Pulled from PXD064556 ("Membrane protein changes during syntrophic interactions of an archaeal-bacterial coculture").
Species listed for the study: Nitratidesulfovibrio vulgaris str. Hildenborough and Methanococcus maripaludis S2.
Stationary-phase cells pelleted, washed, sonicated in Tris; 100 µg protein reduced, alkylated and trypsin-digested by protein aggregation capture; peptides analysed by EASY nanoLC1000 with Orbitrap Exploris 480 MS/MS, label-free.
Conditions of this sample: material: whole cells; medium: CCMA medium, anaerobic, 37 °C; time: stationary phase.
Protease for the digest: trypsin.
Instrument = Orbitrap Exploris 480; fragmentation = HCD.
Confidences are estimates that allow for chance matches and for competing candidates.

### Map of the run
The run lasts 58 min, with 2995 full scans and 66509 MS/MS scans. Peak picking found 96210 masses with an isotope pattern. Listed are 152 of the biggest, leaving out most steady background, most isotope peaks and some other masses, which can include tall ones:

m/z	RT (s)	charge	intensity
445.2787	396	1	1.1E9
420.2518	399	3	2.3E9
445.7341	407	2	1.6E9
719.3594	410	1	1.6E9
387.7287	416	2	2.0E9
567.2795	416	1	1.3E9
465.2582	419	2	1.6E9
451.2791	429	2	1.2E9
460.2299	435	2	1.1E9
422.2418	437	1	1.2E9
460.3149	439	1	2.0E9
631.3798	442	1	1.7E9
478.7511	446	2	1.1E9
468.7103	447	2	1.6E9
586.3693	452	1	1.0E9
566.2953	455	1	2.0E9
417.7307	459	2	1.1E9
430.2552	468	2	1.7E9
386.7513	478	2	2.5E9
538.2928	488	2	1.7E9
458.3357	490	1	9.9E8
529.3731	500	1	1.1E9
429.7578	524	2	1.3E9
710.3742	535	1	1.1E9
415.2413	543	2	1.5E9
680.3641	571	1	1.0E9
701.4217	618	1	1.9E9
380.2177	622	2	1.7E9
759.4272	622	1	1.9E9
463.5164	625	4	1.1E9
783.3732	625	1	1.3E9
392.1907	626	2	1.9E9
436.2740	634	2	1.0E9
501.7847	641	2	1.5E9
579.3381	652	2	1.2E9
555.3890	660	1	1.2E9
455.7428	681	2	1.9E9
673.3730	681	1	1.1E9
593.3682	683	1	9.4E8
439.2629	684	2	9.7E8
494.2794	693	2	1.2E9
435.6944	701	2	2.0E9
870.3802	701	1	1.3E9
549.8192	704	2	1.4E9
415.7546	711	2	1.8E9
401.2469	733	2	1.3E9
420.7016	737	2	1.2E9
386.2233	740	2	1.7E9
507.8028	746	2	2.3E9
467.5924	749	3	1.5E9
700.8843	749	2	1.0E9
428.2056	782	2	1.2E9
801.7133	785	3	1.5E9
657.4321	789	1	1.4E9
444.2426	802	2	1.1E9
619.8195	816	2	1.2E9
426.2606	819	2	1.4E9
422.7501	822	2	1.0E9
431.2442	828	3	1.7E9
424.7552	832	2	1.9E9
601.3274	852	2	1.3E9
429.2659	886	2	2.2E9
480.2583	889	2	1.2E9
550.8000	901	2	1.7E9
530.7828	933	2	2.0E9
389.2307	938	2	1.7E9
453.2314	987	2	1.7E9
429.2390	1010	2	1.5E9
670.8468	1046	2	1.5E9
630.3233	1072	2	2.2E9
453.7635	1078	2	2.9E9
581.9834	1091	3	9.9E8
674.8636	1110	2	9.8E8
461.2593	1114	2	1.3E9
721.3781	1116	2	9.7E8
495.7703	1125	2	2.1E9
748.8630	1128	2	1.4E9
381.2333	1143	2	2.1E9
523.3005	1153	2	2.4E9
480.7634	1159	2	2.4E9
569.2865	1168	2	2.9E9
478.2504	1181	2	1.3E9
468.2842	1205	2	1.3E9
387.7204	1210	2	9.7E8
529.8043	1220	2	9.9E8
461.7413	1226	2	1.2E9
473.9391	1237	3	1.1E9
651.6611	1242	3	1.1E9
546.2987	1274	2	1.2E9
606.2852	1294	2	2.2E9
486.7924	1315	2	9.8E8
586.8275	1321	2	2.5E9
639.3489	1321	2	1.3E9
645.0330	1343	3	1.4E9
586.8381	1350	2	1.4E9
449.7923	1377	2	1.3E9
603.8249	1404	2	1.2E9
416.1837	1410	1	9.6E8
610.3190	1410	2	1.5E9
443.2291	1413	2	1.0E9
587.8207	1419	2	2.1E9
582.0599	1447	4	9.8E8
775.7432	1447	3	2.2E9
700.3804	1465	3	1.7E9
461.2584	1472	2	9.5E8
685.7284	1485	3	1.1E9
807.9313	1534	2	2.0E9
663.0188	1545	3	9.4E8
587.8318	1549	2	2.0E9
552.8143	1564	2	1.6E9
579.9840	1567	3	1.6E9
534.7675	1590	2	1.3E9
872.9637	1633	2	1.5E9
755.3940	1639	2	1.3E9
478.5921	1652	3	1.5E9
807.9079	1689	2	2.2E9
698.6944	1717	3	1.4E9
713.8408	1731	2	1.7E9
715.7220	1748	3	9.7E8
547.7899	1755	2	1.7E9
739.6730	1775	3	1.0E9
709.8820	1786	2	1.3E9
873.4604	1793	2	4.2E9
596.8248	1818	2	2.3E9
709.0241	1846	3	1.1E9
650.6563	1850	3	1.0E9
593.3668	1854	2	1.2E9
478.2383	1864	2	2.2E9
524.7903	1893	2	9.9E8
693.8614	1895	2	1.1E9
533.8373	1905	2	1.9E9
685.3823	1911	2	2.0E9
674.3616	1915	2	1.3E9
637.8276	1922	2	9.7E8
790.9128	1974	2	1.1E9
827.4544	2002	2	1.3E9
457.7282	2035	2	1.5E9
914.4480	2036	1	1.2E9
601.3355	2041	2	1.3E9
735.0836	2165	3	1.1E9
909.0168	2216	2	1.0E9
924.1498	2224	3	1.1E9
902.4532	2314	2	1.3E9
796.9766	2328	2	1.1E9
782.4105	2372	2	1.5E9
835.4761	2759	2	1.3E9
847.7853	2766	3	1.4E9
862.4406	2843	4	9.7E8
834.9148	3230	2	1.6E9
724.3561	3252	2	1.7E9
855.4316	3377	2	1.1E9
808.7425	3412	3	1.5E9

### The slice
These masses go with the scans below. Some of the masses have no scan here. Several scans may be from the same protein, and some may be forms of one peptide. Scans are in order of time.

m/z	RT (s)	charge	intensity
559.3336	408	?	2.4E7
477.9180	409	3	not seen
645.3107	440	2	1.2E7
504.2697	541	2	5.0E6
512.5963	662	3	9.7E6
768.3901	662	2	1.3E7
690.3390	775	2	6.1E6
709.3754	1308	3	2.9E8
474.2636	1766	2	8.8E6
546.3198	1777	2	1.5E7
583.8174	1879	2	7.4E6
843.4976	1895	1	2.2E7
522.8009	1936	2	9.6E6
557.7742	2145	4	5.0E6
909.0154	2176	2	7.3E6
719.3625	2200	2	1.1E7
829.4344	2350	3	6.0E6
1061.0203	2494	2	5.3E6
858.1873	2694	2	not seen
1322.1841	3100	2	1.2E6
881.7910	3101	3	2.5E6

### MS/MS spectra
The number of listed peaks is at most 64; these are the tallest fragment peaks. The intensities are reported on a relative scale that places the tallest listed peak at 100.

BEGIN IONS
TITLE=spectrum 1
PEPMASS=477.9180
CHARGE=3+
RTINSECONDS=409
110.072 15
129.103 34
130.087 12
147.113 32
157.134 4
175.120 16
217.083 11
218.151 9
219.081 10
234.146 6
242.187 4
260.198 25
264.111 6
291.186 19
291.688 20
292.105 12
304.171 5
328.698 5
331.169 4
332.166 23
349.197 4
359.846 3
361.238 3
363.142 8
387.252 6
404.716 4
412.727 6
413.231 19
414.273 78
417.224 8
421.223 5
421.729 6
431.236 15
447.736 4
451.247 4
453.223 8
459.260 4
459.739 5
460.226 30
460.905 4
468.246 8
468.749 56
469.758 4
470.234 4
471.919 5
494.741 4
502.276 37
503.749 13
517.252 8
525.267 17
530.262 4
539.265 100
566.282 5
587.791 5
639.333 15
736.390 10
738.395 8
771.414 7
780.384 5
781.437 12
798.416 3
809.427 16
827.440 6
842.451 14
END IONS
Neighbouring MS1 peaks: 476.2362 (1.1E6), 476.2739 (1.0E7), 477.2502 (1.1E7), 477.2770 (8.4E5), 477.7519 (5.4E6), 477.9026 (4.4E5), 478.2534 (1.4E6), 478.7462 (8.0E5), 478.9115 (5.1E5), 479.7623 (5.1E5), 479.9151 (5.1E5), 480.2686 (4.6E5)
Candidate: no peptide assigned

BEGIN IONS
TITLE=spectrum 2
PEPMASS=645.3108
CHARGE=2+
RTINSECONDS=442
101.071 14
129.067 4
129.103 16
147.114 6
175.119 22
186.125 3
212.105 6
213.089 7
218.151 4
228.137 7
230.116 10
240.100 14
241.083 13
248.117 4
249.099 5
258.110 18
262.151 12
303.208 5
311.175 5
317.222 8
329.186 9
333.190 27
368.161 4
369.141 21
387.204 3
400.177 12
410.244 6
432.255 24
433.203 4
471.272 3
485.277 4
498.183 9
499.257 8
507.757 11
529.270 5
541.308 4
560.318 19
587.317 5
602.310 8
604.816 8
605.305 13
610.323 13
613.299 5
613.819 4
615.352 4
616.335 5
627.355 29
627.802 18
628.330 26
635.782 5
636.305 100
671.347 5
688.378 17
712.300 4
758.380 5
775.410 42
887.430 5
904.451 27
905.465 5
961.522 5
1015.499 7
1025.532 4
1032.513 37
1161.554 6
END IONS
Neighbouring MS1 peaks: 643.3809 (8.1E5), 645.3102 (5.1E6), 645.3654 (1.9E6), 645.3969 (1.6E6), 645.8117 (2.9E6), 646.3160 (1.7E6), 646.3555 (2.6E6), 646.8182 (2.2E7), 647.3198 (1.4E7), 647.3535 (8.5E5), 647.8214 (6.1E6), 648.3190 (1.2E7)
Candidate: QEQESQQVASR (0.99)
Peak annotations:
a1: 101.071
y1: 175.119
int(QV): 228.137
a2: 230.116
b2-H2O: 240.100
b2-NH3: 241.083
b2: 258.110
y2: 262.151
y3: 333.190
b3-H2O: 368.161
b3-NH3: 369.141
y4: 432.255
b4-NH3: 498.183
y9-H2O^2: 507.757
y5: 560.318
precursor-H2O^2: 636.305
y6-NH3: 671.347
y6: 688.378
b6-H2O: 712.300
y7-NH3: 758.380
y7: 775.410
y8-NH3: 887.430
y8: 904.451
y9: 1032.513
y10: 1161.554

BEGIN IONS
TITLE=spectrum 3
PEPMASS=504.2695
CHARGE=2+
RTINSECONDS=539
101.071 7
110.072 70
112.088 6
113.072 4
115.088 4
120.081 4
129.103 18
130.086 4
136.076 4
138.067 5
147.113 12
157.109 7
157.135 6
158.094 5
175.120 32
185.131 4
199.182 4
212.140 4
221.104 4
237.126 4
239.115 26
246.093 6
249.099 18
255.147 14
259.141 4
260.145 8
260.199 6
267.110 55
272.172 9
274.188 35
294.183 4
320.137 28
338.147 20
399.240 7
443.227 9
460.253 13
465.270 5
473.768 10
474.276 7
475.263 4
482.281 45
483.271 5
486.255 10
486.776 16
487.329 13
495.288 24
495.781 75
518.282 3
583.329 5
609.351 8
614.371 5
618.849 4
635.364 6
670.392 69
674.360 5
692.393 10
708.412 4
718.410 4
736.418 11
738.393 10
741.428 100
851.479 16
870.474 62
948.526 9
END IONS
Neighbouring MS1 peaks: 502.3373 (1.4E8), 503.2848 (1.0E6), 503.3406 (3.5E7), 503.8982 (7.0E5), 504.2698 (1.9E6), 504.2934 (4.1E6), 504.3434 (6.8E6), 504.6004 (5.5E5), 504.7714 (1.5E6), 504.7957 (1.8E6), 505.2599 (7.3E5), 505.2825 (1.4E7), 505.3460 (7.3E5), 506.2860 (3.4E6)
Candidate: HEAPLPTSR (0.99)
Peak annotations:
imm(H): 110.072
imm(R-NH3): 112.088
y1-H2O: 157.109
y1-NH3: 158.094
y1: 175.120
a2: 239.115
b2-H2O: 249.099
b2: 267.110
b3-H2O: 320.137
b3: 338.147
y4-NH3: 443.227
y4: 460.253
y6: 670.392
y7: 741.428
y8: 870.474
Further peaks fit a co-eluting peptide: RIEVHTPR, 2+, precursor 504.29. Ions: y2 272.172, b3 399.240, y5 609.351, b5 635.364, b6 736.418, y6 738.393, y7 851.479

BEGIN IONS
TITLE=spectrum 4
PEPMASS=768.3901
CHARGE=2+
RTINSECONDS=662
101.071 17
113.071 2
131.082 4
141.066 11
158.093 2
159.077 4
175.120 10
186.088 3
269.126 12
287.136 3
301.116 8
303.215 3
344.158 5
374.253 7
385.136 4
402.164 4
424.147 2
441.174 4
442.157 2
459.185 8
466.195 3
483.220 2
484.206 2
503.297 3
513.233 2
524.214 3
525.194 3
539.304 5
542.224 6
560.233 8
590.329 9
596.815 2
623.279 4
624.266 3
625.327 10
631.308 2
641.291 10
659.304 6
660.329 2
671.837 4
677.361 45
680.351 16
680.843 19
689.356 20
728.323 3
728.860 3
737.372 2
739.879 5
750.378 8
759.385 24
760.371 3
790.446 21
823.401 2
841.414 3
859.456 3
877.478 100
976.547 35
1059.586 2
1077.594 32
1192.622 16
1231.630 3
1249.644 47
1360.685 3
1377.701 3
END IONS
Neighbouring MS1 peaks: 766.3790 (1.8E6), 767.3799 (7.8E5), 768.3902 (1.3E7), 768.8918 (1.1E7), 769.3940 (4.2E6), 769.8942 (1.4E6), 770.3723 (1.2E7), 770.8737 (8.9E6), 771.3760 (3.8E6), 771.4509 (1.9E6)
Candidate: GTQGDTVSISSEAKR (0.99)
Peak annotations:
imm(Q): 101.071
a2: 131.082
b2-H2O: 141.066
y1-NH3: 158.093
b2: 159.077
y1: 175.120
int(QG): 186.088
b3-H2O: 269.126
b3: 287.136
int(QGD): 301.116
y2: 303.215
b4: 344.158
y3: 374.253
int(TQGD): 402.164
b5-H2O: 441.174
b5-NH3: 442.157
b5: 459.185
y4: 503.297
y10^2: 539.304
b6-H2O: 542.224
b6: 560.233
y5: 590.329
y11^2: 596.815
y12^2: 625.327
a7: 631.308
b7-H2O: 641.291
b7: 659.304
y6-NH3: 660.329
y6: 677.361
y13-H2O^2: 680.351
y13-NH3^2: 680.843
y13^2: 689.356
b8-H2O: 728.323
y14^2: 739.879
precursor-H2O^2: 759.385
y7: 790.446
b9-H2O: 841.414
y8: 877.478
y9: 976.547
y10-H2O: 1059.586
y10: 1077.594
y11: 1192.622
y12-H2O: 1231.630
y12: 1249.644
y13-NH3: 1360.685
y13: 1377.701

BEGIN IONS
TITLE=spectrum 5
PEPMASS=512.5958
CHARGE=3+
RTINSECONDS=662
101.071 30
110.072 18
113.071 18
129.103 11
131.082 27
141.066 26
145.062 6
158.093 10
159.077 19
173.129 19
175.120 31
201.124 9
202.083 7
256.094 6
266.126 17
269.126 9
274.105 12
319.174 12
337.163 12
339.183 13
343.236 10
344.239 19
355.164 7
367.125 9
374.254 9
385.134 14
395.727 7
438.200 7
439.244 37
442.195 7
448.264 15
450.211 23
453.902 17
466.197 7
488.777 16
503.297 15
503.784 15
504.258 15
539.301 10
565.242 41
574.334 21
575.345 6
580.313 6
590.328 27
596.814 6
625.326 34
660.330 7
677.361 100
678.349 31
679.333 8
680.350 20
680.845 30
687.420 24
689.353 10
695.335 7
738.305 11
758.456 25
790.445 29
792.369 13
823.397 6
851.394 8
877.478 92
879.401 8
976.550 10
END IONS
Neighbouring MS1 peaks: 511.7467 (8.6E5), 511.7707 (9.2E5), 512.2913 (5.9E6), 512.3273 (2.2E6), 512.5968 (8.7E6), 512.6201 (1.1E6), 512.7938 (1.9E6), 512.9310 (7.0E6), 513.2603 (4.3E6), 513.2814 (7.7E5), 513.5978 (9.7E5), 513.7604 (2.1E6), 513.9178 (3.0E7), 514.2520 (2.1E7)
Same neutral mass as scan 4, in a different charge state and at about the same time. Shared peaks include scan 4's y6, y7, y8, y9, y10^2, y11^2, y12^2 and y13^2.
Candidate: GTQGDTVSISSEAKR (0.99)
Peak annotations:
imm(Q): 101.071
a2: 131.082
b2-H2O: 141.066
y1-NH3: 158.093
b2: 159.077
int(TV-CO): 173.129
y1: 175.120
int(TV): 201.124
int(GDT-H2O): 256.094
b3-H2O: 269.126
int(GDT): 274.105
y6^2: 339.183
y3: 374.254
y7^2: 395.727
y8^2: 439.244
y9^2: 488.777
y4: 503.297
y10^2: 539.301
y5: 590.328
y11^2: 596.814
y12^2: 625.326
y6-NH3: 660.330
y6: 677.361
y13-H2O^2: 680.350
y13-NH3^2: 680.845
y13^2: 689.353
y7: 790.445
y8: 877.478
y9: 976.550
Further peaks fit a co-eluting peptide: GSSNLDMGSR, 2+, precursor 512.23. Ions: b2 145.062, y3 319.174, y4 450.211, y5 565.242, y7 792.369, y8 879.401

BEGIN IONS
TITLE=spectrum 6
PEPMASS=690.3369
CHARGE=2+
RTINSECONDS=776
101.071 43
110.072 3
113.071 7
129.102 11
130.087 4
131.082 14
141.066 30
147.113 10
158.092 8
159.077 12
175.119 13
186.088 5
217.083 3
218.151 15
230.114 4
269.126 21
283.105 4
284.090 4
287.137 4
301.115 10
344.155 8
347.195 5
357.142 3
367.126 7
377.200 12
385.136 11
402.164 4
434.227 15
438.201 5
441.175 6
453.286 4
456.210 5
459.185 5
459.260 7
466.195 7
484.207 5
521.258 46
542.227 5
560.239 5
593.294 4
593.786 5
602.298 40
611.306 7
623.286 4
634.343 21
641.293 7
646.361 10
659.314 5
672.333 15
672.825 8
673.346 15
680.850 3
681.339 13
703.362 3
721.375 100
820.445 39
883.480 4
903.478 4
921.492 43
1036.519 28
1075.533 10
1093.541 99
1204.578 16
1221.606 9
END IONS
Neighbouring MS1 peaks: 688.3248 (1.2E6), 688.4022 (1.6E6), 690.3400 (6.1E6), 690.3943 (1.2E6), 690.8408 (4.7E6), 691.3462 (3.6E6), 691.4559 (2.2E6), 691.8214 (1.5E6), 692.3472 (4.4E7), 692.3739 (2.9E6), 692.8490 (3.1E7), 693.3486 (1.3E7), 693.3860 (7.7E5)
Against scan 5, this peptide measures about 156.11 Da lighter. Recurring here: scan 5's b2. Moved by the same mass: scan 5's y3 to 218.151 (y2 here), y4 to 347.195 (y3 here), y5 to 434.227 (y4 here), y6 to 521.258 (y5 here), y7 to 634.343 (y6 here).
Candidate: GTQGDTVSISSEAK (0.99)
Peak annotations:
imm(Q): 101.071
y1-H2O: 129.102
y1-NH3: 130.087
a2: 131.082
b2-H2O: 141.066
y1: 147.113
int(QG-CO): 158.092
b2: 159.077
int(QG): 186.088
int(DT): 217.083
y2: 218.151
int(TQ): 230.114
b3-H2O: 269.126
b3: 287.137
int(QGD): 301.115
b4: 344.155
y3: 347.195
int(TQGD): 402.164
y4: 434.227
b5-H2O: 441.175
b5: 459.185
y5: 521.258
b6-H2O: 542.227
b6: 560.239
y12-H2O^2: 602.298
y12^2: 611.306
y6: 634.343
b7-H2O: 641.293
precursor-H2O^2: 681.339
y7-H2O: 703.362
y7: 721.375
y8: 820.445
y9-H2O: 903.478
y9: 921.492
y10: 1036.519
y11-H2O: 1075.533
y11: 1093.541
y12-NH3: 1204.578
y12: 1221.606

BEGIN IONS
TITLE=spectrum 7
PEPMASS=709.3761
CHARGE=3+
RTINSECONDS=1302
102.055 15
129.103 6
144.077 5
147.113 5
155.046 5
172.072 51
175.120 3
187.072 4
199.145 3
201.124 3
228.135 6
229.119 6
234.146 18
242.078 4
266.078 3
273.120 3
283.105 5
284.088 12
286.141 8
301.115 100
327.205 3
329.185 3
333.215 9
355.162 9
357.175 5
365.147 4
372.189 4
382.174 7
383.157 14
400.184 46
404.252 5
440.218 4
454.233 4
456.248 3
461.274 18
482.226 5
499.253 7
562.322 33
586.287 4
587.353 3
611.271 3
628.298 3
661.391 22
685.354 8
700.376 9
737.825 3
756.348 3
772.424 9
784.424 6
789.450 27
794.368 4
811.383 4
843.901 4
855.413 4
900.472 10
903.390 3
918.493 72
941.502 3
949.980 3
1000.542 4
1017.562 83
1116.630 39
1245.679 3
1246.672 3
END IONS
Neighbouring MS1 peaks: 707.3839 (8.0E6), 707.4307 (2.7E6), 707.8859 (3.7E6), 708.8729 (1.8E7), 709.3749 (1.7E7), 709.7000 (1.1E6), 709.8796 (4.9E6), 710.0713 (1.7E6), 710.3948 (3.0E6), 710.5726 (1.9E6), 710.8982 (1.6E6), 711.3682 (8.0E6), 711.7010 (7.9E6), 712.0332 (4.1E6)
Candidate: not identified
A peptide near this m/z would explain some peaks: NGEVVEQVTGAVSK, 2+, precursor 708.87. Ions: y1 147.113, b2 172.072, y2 234.146, b3 301.115, y3 333.215, b4 400.184, y4 404.252, y5 461.274, b5 499.253, y6 562.322, b6 628.298, y7 661.391, b7 756.348, y8 789.450, y9 918.493, y10 1017.562, y11 1116.630

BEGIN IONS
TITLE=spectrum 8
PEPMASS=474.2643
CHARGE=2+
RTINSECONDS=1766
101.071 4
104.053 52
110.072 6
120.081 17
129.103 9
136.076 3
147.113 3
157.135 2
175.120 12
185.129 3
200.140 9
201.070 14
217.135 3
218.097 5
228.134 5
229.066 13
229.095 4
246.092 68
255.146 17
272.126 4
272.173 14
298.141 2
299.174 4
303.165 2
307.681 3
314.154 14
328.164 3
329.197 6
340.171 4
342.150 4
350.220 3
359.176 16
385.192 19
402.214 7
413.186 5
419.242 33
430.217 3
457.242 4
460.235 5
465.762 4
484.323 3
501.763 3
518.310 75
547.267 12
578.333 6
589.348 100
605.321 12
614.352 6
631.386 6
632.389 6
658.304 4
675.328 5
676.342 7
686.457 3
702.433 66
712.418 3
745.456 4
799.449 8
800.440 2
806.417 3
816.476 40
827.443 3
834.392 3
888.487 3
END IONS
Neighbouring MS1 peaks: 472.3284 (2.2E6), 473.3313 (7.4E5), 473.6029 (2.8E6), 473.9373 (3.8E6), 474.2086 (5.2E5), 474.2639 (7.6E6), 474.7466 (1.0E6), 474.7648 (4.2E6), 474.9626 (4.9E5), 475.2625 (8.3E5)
Candidate: MNLAVFPR (0.99)
Peak annotations:
imm(M): 104.053
imm(F): 120.081
int(LA-CO): 157.135
y1: 175.120
int(LA): 185.129
int(NL-CO): 200.140
a2: 218.097
int(NL): 228.134
b2-NH3: 229.066
b2: 246.092
y2-NH3: 255.146
y2: 272.173
int(NLA): 299.174
b3-NH3: 342.150
b3: 359.176
y3-NH3: 402.214
b4-NH3: 413.186
y3: 419.242
b4: 430.217
y4: 518.310
y5: 589.348
y6: 702.433
y7-NH3: 799.449
y7: 816.476

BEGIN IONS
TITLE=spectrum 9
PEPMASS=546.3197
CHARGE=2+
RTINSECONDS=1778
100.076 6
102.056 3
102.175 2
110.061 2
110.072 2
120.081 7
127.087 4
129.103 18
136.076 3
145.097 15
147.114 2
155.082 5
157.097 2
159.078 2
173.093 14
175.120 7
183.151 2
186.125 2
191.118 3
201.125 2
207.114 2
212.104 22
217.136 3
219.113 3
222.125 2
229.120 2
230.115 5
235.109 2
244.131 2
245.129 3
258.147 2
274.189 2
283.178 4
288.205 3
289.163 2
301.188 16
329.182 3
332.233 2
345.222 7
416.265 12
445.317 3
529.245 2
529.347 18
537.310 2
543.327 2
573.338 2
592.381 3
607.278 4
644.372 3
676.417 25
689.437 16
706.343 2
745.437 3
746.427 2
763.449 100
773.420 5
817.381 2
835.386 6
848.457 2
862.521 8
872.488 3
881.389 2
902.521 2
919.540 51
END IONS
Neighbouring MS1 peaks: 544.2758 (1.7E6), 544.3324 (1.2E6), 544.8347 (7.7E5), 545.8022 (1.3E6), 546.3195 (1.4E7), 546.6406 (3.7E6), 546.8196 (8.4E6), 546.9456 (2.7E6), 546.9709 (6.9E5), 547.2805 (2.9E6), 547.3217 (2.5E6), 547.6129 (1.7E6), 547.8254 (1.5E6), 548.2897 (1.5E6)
Candidate: ATGVSFIQLR (0.99)
Peak annotations:
imm(F): 120.081
int(GV-CO): 129.103
a2: 145.097
b2-H2O: 155.082
int(GV): 157.097
int(TG): 159.078
b2: 173.093
y1: 175.120
int(SF-CO): 207.114
b3-H2O: 212.104
b3: 230.115
int(SF): 235.109
int(GVS): 244.131
int(TGV): 258.147
y2: 288.205
a4: 301.188
b4: 329.182
y3: 416.265
y4: 529.347
precursor-H2O^2: 537.310
y5: 676.417
y6-H2O: 745.437
y6-NH3: 746.427
y6: 763.449
y7: 862.521
y8-NH3: 902.521
y8: 919.540
Further peaks fit a co-eluting peptide: DLKEGYEIPFLGKK, 3+, precursor 546.31. Ions: y1 147.114, b2 229.120, y3 332.233, y4 445.317, y5 592.381, y6 689.437, b6 706.343, b7 835.386

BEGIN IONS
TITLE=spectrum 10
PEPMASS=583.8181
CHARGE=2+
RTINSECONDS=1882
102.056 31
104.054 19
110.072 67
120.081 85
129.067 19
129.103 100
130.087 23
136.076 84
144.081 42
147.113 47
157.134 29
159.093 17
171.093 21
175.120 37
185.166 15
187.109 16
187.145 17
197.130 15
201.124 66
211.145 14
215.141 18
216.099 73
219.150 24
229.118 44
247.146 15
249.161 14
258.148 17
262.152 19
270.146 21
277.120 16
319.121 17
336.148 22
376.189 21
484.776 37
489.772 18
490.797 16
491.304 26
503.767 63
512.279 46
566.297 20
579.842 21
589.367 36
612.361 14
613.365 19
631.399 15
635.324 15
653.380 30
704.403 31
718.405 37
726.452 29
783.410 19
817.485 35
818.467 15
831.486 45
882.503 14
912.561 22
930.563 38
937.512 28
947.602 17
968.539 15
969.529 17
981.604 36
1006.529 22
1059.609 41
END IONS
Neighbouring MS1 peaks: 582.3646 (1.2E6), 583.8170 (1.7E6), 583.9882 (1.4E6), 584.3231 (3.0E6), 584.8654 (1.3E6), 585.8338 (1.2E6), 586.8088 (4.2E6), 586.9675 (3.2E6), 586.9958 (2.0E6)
Candidate: unassigned

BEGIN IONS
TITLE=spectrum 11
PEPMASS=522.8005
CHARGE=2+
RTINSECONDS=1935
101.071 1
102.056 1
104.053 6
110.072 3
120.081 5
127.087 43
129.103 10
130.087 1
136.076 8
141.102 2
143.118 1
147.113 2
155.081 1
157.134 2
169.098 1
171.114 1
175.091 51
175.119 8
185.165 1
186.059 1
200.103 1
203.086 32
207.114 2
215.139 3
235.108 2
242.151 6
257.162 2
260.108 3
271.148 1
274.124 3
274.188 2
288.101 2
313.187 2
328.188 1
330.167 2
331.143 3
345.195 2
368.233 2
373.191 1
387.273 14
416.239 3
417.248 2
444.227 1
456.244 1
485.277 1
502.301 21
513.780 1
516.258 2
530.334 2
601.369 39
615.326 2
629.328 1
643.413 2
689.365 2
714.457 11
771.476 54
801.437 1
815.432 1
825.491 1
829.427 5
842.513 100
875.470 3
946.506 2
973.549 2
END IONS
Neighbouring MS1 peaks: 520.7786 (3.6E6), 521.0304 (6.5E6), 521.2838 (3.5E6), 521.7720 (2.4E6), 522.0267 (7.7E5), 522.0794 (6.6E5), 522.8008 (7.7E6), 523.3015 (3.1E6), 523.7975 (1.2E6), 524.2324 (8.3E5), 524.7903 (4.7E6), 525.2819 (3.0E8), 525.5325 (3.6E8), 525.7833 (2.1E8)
Candidate: AMAGLVDLVR (0.99)
Peak annotations:
imm(M): 104.053
int(GL-CO): 143.118
int(GL): 171.114
a2: 175.091
y1: 175.119
b2: 203.086
int(AGL): 242.151
y2-NH3: 257.162
int(MAG): 260.108
b3: 274.124
y2: 274.188
int(LVD): 328.188
b4: 331.143
int(MAGL): 373.191
y3: 387.273
b5: 444.227
y4-NH3: 485.277
y4: 502.301
y5: 601.369
y6: 714.457
y7: 771.476
y8-NH3: 825.491
y8: 842.513
y9: 973.549

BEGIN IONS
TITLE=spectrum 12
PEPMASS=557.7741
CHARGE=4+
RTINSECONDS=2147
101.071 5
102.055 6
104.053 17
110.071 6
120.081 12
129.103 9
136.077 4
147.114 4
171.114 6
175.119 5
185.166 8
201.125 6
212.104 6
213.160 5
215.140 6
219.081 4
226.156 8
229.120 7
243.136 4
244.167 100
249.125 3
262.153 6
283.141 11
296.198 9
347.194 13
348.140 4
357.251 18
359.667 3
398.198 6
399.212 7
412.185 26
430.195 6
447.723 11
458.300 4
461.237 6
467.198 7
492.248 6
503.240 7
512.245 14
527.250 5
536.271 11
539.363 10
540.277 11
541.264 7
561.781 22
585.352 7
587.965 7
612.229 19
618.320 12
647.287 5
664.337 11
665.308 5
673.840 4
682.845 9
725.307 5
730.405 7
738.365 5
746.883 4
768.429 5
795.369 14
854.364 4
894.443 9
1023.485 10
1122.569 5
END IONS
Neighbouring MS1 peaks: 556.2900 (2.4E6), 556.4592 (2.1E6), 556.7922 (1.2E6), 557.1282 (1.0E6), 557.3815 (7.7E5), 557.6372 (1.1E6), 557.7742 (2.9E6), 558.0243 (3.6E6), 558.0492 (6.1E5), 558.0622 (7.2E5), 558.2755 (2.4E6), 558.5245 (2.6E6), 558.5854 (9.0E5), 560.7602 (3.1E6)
Candidate: MSFTPTAQEIVEVMQHHSR (0.99)
Peak annotations:
imm(Q): 101.071
imm(E): 102.055
imm(M): 104.053
imm(H): 110.071
imm(F): 120.081
y1: 175.119
b2: 219.081
y2: 262.153
b3-H2O: 348.140
y3: 399.212
int(TAQE): 430.195
y7^2: 447.723
b4: 467.198
y8-H2O^2: 503.240
y8^2: 512.245
int(PTAQE): 527.250
y4: 536.271
y9^2: 561.781
y15^3: 587.965
y10^2: 618.320
b6-H2O: 647.287
y5: 664.337
b6: 665.308
y11-H2O^2: 673.840
y11^2: 682.845
y12-NH3^2: 738.365
y12^2: 746.883
y6: 795.369
y7: 894.443
y8: 1023.485
y9: 1122.569

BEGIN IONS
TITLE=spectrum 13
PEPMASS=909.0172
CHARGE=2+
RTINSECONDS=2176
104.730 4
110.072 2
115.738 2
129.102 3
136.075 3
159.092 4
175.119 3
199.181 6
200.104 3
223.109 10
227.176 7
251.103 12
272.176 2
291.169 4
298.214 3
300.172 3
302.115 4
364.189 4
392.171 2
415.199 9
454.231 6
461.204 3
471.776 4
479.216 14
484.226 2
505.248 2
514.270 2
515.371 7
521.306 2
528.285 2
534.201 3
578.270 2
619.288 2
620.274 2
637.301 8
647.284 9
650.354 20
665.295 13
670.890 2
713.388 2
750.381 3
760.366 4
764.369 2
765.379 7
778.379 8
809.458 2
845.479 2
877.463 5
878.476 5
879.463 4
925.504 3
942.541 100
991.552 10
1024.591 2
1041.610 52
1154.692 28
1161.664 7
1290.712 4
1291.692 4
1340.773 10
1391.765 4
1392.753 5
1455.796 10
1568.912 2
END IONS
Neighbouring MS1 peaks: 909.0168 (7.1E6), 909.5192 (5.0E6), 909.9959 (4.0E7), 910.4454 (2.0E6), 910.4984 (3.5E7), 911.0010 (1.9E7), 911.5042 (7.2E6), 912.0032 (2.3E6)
Candidate: LLAQTEGILLDPVYSGK (0.99)
Peak annotations:
y1-H2O: 129.102
imm(Y): 136.075
a2: 199.181
b2: 227.176
y3: 291.169
b3: 298.214
y4: 454.231
y6: 650.354
b7: 713.388
y7: 765.379
b8-NH3: 809.458
y8: 878.476
y9: 991.552
y11: 1161.664
y12: 1290.712
y13: 1391.765
Further peaks fit a co-eluting peptide: SYIDWIVPNTDLKVR, 2+, precursor 910.00. Ions: y1 175.119, b2 251.103, b3 364.189, b4 479.216, y4 515.371, b5 665.295, b6 778.379, y8 942.541, y9 1041.610, y10 1154.692, y11 1340.773, y12 1455.796

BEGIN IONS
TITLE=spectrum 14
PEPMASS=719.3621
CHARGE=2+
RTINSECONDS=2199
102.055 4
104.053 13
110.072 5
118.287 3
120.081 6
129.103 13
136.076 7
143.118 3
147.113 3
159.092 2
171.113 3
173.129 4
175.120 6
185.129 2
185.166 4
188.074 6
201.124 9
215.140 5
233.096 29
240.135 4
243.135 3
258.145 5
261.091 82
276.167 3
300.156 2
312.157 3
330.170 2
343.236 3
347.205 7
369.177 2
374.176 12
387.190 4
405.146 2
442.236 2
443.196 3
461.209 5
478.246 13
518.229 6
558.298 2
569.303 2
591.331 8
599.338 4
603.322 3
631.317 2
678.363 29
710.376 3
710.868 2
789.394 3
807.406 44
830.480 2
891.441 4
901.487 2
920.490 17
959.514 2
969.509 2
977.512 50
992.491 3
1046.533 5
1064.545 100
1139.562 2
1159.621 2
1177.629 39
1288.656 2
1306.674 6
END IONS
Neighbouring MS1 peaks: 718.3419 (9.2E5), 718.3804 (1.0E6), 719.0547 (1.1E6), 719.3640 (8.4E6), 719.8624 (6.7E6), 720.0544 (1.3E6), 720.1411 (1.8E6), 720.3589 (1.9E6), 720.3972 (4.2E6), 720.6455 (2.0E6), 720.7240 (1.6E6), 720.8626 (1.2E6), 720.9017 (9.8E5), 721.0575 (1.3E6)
Candidate: MEISGLESIMATR (0.99)
Peak annotations:
imm(E): 102.055
imm(M): 104.053
int(GL-CO): 143.118
int(GL): 171.113
int(IS-CO): 173.129
y1: 175.120
int(IS): 201.124
int(EI-CO): 215.140
a2: 233.096
int(ISG-H2O): 240.135
int(EI): 243.135
int(ISG): 258.145
b2: 261.091
y2: 276.167
int(GLE): 300.156
y3: 347.205
b3: 374.176
int(EISG): 387.190
b4-H2O: 443.196
b4: 461.209
y4: 478.246
b5: 518.229
y5: 591.331
a6: 603.322
b6: 631.317
y6: 678.363
y7-H2O: 789.394
y7: 807.406
y8: 920.490
y9: 977.512
y10-H2O: 1046.533
y10: 1064.545
y11-H2O: 1159.621
y11: 1177.629
y12-H2O: 1288.656
y12: 1306.674

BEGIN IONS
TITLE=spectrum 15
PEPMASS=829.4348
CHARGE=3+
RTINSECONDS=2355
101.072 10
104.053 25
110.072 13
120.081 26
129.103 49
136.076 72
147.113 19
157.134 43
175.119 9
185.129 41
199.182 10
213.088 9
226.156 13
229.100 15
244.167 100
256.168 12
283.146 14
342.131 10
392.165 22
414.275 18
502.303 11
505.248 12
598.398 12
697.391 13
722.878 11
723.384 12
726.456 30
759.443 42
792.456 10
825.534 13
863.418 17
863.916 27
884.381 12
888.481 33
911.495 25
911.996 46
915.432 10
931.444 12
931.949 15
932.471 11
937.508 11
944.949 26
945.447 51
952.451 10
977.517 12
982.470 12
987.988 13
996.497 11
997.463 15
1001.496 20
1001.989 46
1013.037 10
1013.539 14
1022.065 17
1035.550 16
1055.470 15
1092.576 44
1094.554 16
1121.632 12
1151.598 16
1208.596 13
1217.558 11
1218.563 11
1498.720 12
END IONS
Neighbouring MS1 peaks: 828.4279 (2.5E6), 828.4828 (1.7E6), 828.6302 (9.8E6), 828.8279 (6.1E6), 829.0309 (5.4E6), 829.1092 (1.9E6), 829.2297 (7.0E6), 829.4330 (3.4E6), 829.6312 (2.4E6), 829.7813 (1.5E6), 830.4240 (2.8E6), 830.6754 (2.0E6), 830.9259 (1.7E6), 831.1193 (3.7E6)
Candidate: unidentified

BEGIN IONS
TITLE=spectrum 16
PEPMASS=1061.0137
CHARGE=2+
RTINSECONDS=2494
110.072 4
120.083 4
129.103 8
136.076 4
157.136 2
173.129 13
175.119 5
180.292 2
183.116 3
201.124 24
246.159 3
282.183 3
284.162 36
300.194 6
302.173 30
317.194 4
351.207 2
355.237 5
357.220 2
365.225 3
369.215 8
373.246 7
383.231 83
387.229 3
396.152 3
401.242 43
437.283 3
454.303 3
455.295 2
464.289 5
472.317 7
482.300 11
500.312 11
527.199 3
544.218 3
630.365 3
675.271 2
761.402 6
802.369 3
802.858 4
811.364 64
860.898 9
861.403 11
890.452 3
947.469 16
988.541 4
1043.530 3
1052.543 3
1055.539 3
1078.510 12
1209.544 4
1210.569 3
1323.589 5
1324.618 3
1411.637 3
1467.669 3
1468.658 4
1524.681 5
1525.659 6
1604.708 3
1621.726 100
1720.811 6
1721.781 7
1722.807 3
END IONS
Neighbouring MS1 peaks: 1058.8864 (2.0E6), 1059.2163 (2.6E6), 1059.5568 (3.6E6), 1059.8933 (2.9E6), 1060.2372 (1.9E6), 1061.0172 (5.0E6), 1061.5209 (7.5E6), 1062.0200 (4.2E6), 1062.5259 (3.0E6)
Candidate: SITVVPGGSNMMGEMEALAAR (0.99)
Peak annotations:
a2: 173.129
y1: 175.119
b2-H2O: 183.116
b2: 201.124
y2: 246.159
int(TVV-H2O): 282.183
b3-H2O: 284.162
int(TVV): 300.194
b3: 302.173
y3: 317.194
a4: 373.246
b4-H2O: 383.231
b4: 401.242
a5: 472.317
b5-H2O: 482.300
b5: 500.312
int(PGGSNM): 544.218
y6: 630.365
y7: 761.402
y16-H2O^2: 802.369
y16-NH3^2: 802.858
y16^2: 811.364
y17^2: 860.898
y17^2 isotope: 861.403
y8: 890.452
y9: 947.469
b11: 1043.530
y10: 1078.510
y11: 1209.544
y12: 1323.589
y14: 1467.669
y15: 1524.681
y16-NH3: 1604.708
y16: 1621.726
y17: 1720.811

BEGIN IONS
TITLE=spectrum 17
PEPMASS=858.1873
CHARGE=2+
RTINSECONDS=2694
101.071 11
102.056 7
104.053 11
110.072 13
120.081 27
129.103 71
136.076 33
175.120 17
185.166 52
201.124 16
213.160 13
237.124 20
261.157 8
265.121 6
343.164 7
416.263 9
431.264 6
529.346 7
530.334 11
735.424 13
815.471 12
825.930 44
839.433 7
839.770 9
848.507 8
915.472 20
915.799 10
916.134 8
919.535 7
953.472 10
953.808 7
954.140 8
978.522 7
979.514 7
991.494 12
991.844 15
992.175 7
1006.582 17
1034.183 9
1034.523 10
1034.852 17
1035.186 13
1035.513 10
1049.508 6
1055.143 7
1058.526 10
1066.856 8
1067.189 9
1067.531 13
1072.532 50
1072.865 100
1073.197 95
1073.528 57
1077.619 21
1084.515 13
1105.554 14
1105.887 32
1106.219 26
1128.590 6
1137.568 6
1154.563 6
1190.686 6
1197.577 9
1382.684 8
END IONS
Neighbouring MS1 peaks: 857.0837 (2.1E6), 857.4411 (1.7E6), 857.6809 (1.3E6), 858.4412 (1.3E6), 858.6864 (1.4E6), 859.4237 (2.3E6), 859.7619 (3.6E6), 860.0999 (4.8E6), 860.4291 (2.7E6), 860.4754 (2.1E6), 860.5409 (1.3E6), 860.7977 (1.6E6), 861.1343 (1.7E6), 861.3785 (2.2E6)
Candidate: no reliable match

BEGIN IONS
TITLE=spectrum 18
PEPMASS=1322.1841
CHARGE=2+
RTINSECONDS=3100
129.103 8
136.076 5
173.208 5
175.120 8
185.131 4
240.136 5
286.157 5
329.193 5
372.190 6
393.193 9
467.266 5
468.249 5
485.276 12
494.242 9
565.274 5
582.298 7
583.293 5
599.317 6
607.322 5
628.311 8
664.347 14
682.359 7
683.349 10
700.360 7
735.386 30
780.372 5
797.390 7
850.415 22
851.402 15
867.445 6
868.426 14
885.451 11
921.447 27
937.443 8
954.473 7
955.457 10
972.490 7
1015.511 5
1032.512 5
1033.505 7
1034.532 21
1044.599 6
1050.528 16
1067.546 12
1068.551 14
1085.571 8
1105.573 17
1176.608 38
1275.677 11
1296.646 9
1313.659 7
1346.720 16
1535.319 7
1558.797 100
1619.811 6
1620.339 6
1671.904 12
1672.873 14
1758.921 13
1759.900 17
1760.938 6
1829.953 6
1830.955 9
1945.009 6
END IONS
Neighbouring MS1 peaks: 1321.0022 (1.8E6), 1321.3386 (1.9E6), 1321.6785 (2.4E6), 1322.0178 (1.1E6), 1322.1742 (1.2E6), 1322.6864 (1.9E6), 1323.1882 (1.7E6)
Candidate: GTVNLNTNASLPDAVAALADAGLTSMR (0.99)
Peak annotations:
y1: 175.120
int(AL): 185.131
b3-H2O: 240.136
b4: 372.190
y3: 393.193
b5-H2O: 467.266
b5-NH3: 468.249
b5: 485.276
y4: 494.242
b6-NH3: 582.298
b6: 599.317
y5: 607.322
y6: 664.347
b7-H2O: 682.359
b7-NH3: 683.349
b7: 700.360
y7: 735.386
b8-NH3: 797.390
y8: 850.415
b9-H2O: 867.445
b9-NH3: 868.426
b9: 885.451
y9: 921.447
b10-H2O: 954.473
b10-NH3: 955.457
b10: 972.490
y10: 1034.532
b11-H2O: 1067.546
b11-NH3: 1068.551
b11: 1085.571
y11: 1105.573
y12: 1176.608
y13: 1275.677
precursor-NH3^2: 1313.659
y14: 1346.720
y16: 1558.797
y17: 1671.904
y18: 1758.921
y19: 1829.953
y19 isotope: 1830.955

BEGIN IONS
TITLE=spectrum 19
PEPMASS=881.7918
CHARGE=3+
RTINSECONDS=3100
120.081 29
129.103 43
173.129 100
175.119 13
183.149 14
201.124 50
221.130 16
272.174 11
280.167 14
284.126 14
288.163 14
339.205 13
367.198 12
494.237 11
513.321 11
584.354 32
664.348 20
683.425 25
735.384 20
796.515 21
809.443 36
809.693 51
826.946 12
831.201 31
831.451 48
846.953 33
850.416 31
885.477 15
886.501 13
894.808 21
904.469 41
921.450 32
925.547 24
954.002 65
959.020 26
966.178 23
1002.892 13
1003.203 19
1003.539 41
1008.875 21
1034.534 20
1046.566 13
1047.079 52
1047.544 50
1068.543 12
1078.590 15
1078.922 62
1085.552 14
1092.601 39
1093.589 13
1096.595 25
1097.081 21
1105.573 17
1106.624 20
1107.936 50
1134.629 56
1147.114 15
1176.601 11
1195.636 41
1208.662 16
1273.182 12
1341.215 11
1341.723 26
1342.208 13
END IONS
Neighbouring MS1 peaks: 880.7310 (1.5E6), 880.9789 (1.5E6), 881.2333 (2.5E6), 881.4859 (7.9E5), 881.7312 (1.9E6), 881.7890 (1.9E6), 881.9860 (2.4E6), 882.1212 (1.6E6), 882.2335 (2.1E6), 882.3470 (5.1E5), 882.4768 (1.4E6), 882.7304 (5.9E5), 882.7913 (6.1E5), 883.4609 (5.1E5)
The same neutral mass as scan 18, at another charge and at about the same time. Recurring here: scan 18's y4, y6, y7, y8, y9, y10, y11 and y12.
Candidate: GTVNLNTNASLPDAVAALADAGLTSMR (0.90)
Peak annotations:
y1: 175.119
y4: 494.237
y6: 664.348
y7: 735.384
y8: 850.416
y9: 921.450
y10: 1034.534
b11-NH3: 1068.543
b11: 1085.552
y11: 1105.573
y12: 1176.601

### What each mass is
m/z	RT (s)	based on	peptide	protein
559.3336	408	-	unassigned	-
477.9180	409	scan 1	unassigned	-
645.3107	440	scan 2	QEQESQQVASR	FlxA-like protein (Q72A62)
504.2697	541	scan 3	HEAPLPTSR	Radical SAM domain protein (Q72C77)
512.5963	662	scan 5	GTQGDTVSISSEAKR	FlxA-like protein (Q72A62)
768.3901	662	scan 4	GTQGDTVSISSEAKR	FlxA-like protein (Q72A62)
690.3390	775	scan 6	GTQGDTVSISSEAK	FlxA-like protein (Q72A62)
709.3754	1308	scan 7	unassigned	-
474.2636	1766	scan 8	MNLAVFPR	1-aminocyclopropane-1-carboxylate deaminase (Q728F7)
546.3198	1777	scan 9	ATGVSFIQLR	Radical SAM domain protein (Q72C77)
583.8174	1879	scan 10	unassigned	-
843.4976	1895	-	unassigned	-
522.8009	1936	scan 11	AMAGLVDLVR	1-aminocyclopropane-1-carboxylate deaminase (Q728F7)
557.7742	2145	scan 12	MSFTPTAQEIVEVMQHHSR	Radical SAM domain protein (Q72C77)
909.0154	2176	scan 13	LLAQTEGILLDPVYSGK	1-aminocyclopropane-1-carboxylate deaminase (Q728F7)
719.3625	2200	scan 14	MEISGLESIMATR	FlxA-like protein (Q72A62)
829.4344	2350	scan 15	unassigned	-
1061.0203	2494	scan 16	SITVVPGGSNMMGEMEALAAR	1-aminocyclopropane-1-carboxylate deaminase (Q728F7)
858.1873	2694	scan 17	unassigned	-
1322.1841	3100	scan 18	GTVNLNTNASLPDAVAALADAGLTSMR	Radical SAM domain protein (Q72C77)
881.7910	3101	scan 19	GTVNLNTNASLPDAVAALADAGLTSMR	Radical SAM domain protein (Q72C77)

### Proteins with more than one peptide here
- Scans 2, 4, 5, 6 and 14: 4 peptides of FlxA-like protein (DVU_2135, Q72A62, Nitratidesulfovibrio vulgaris). These scans cover residues 1-13 and 22-47 of its 183 residues.
- Scans 3, 9, 12, 18 and 19: 4 peptides of Radical SAM domain protein (DVU_1407, Q72C77, Nitratidesulfovibrio vulgaris). These scans cover residues 182-190, 217-235, 274-300 and 365-374 of its 491 residues.
- Scans 8, 11, 13 and 16: 4 peptides of 1-aminocyclopropane-1-carboxylate deaminase (DVU_2646, Q728F7, Nitratidesulfovibrio vulgaris). These scans cover residues 1-8, 124-144 and 277-303 of its 332 residues.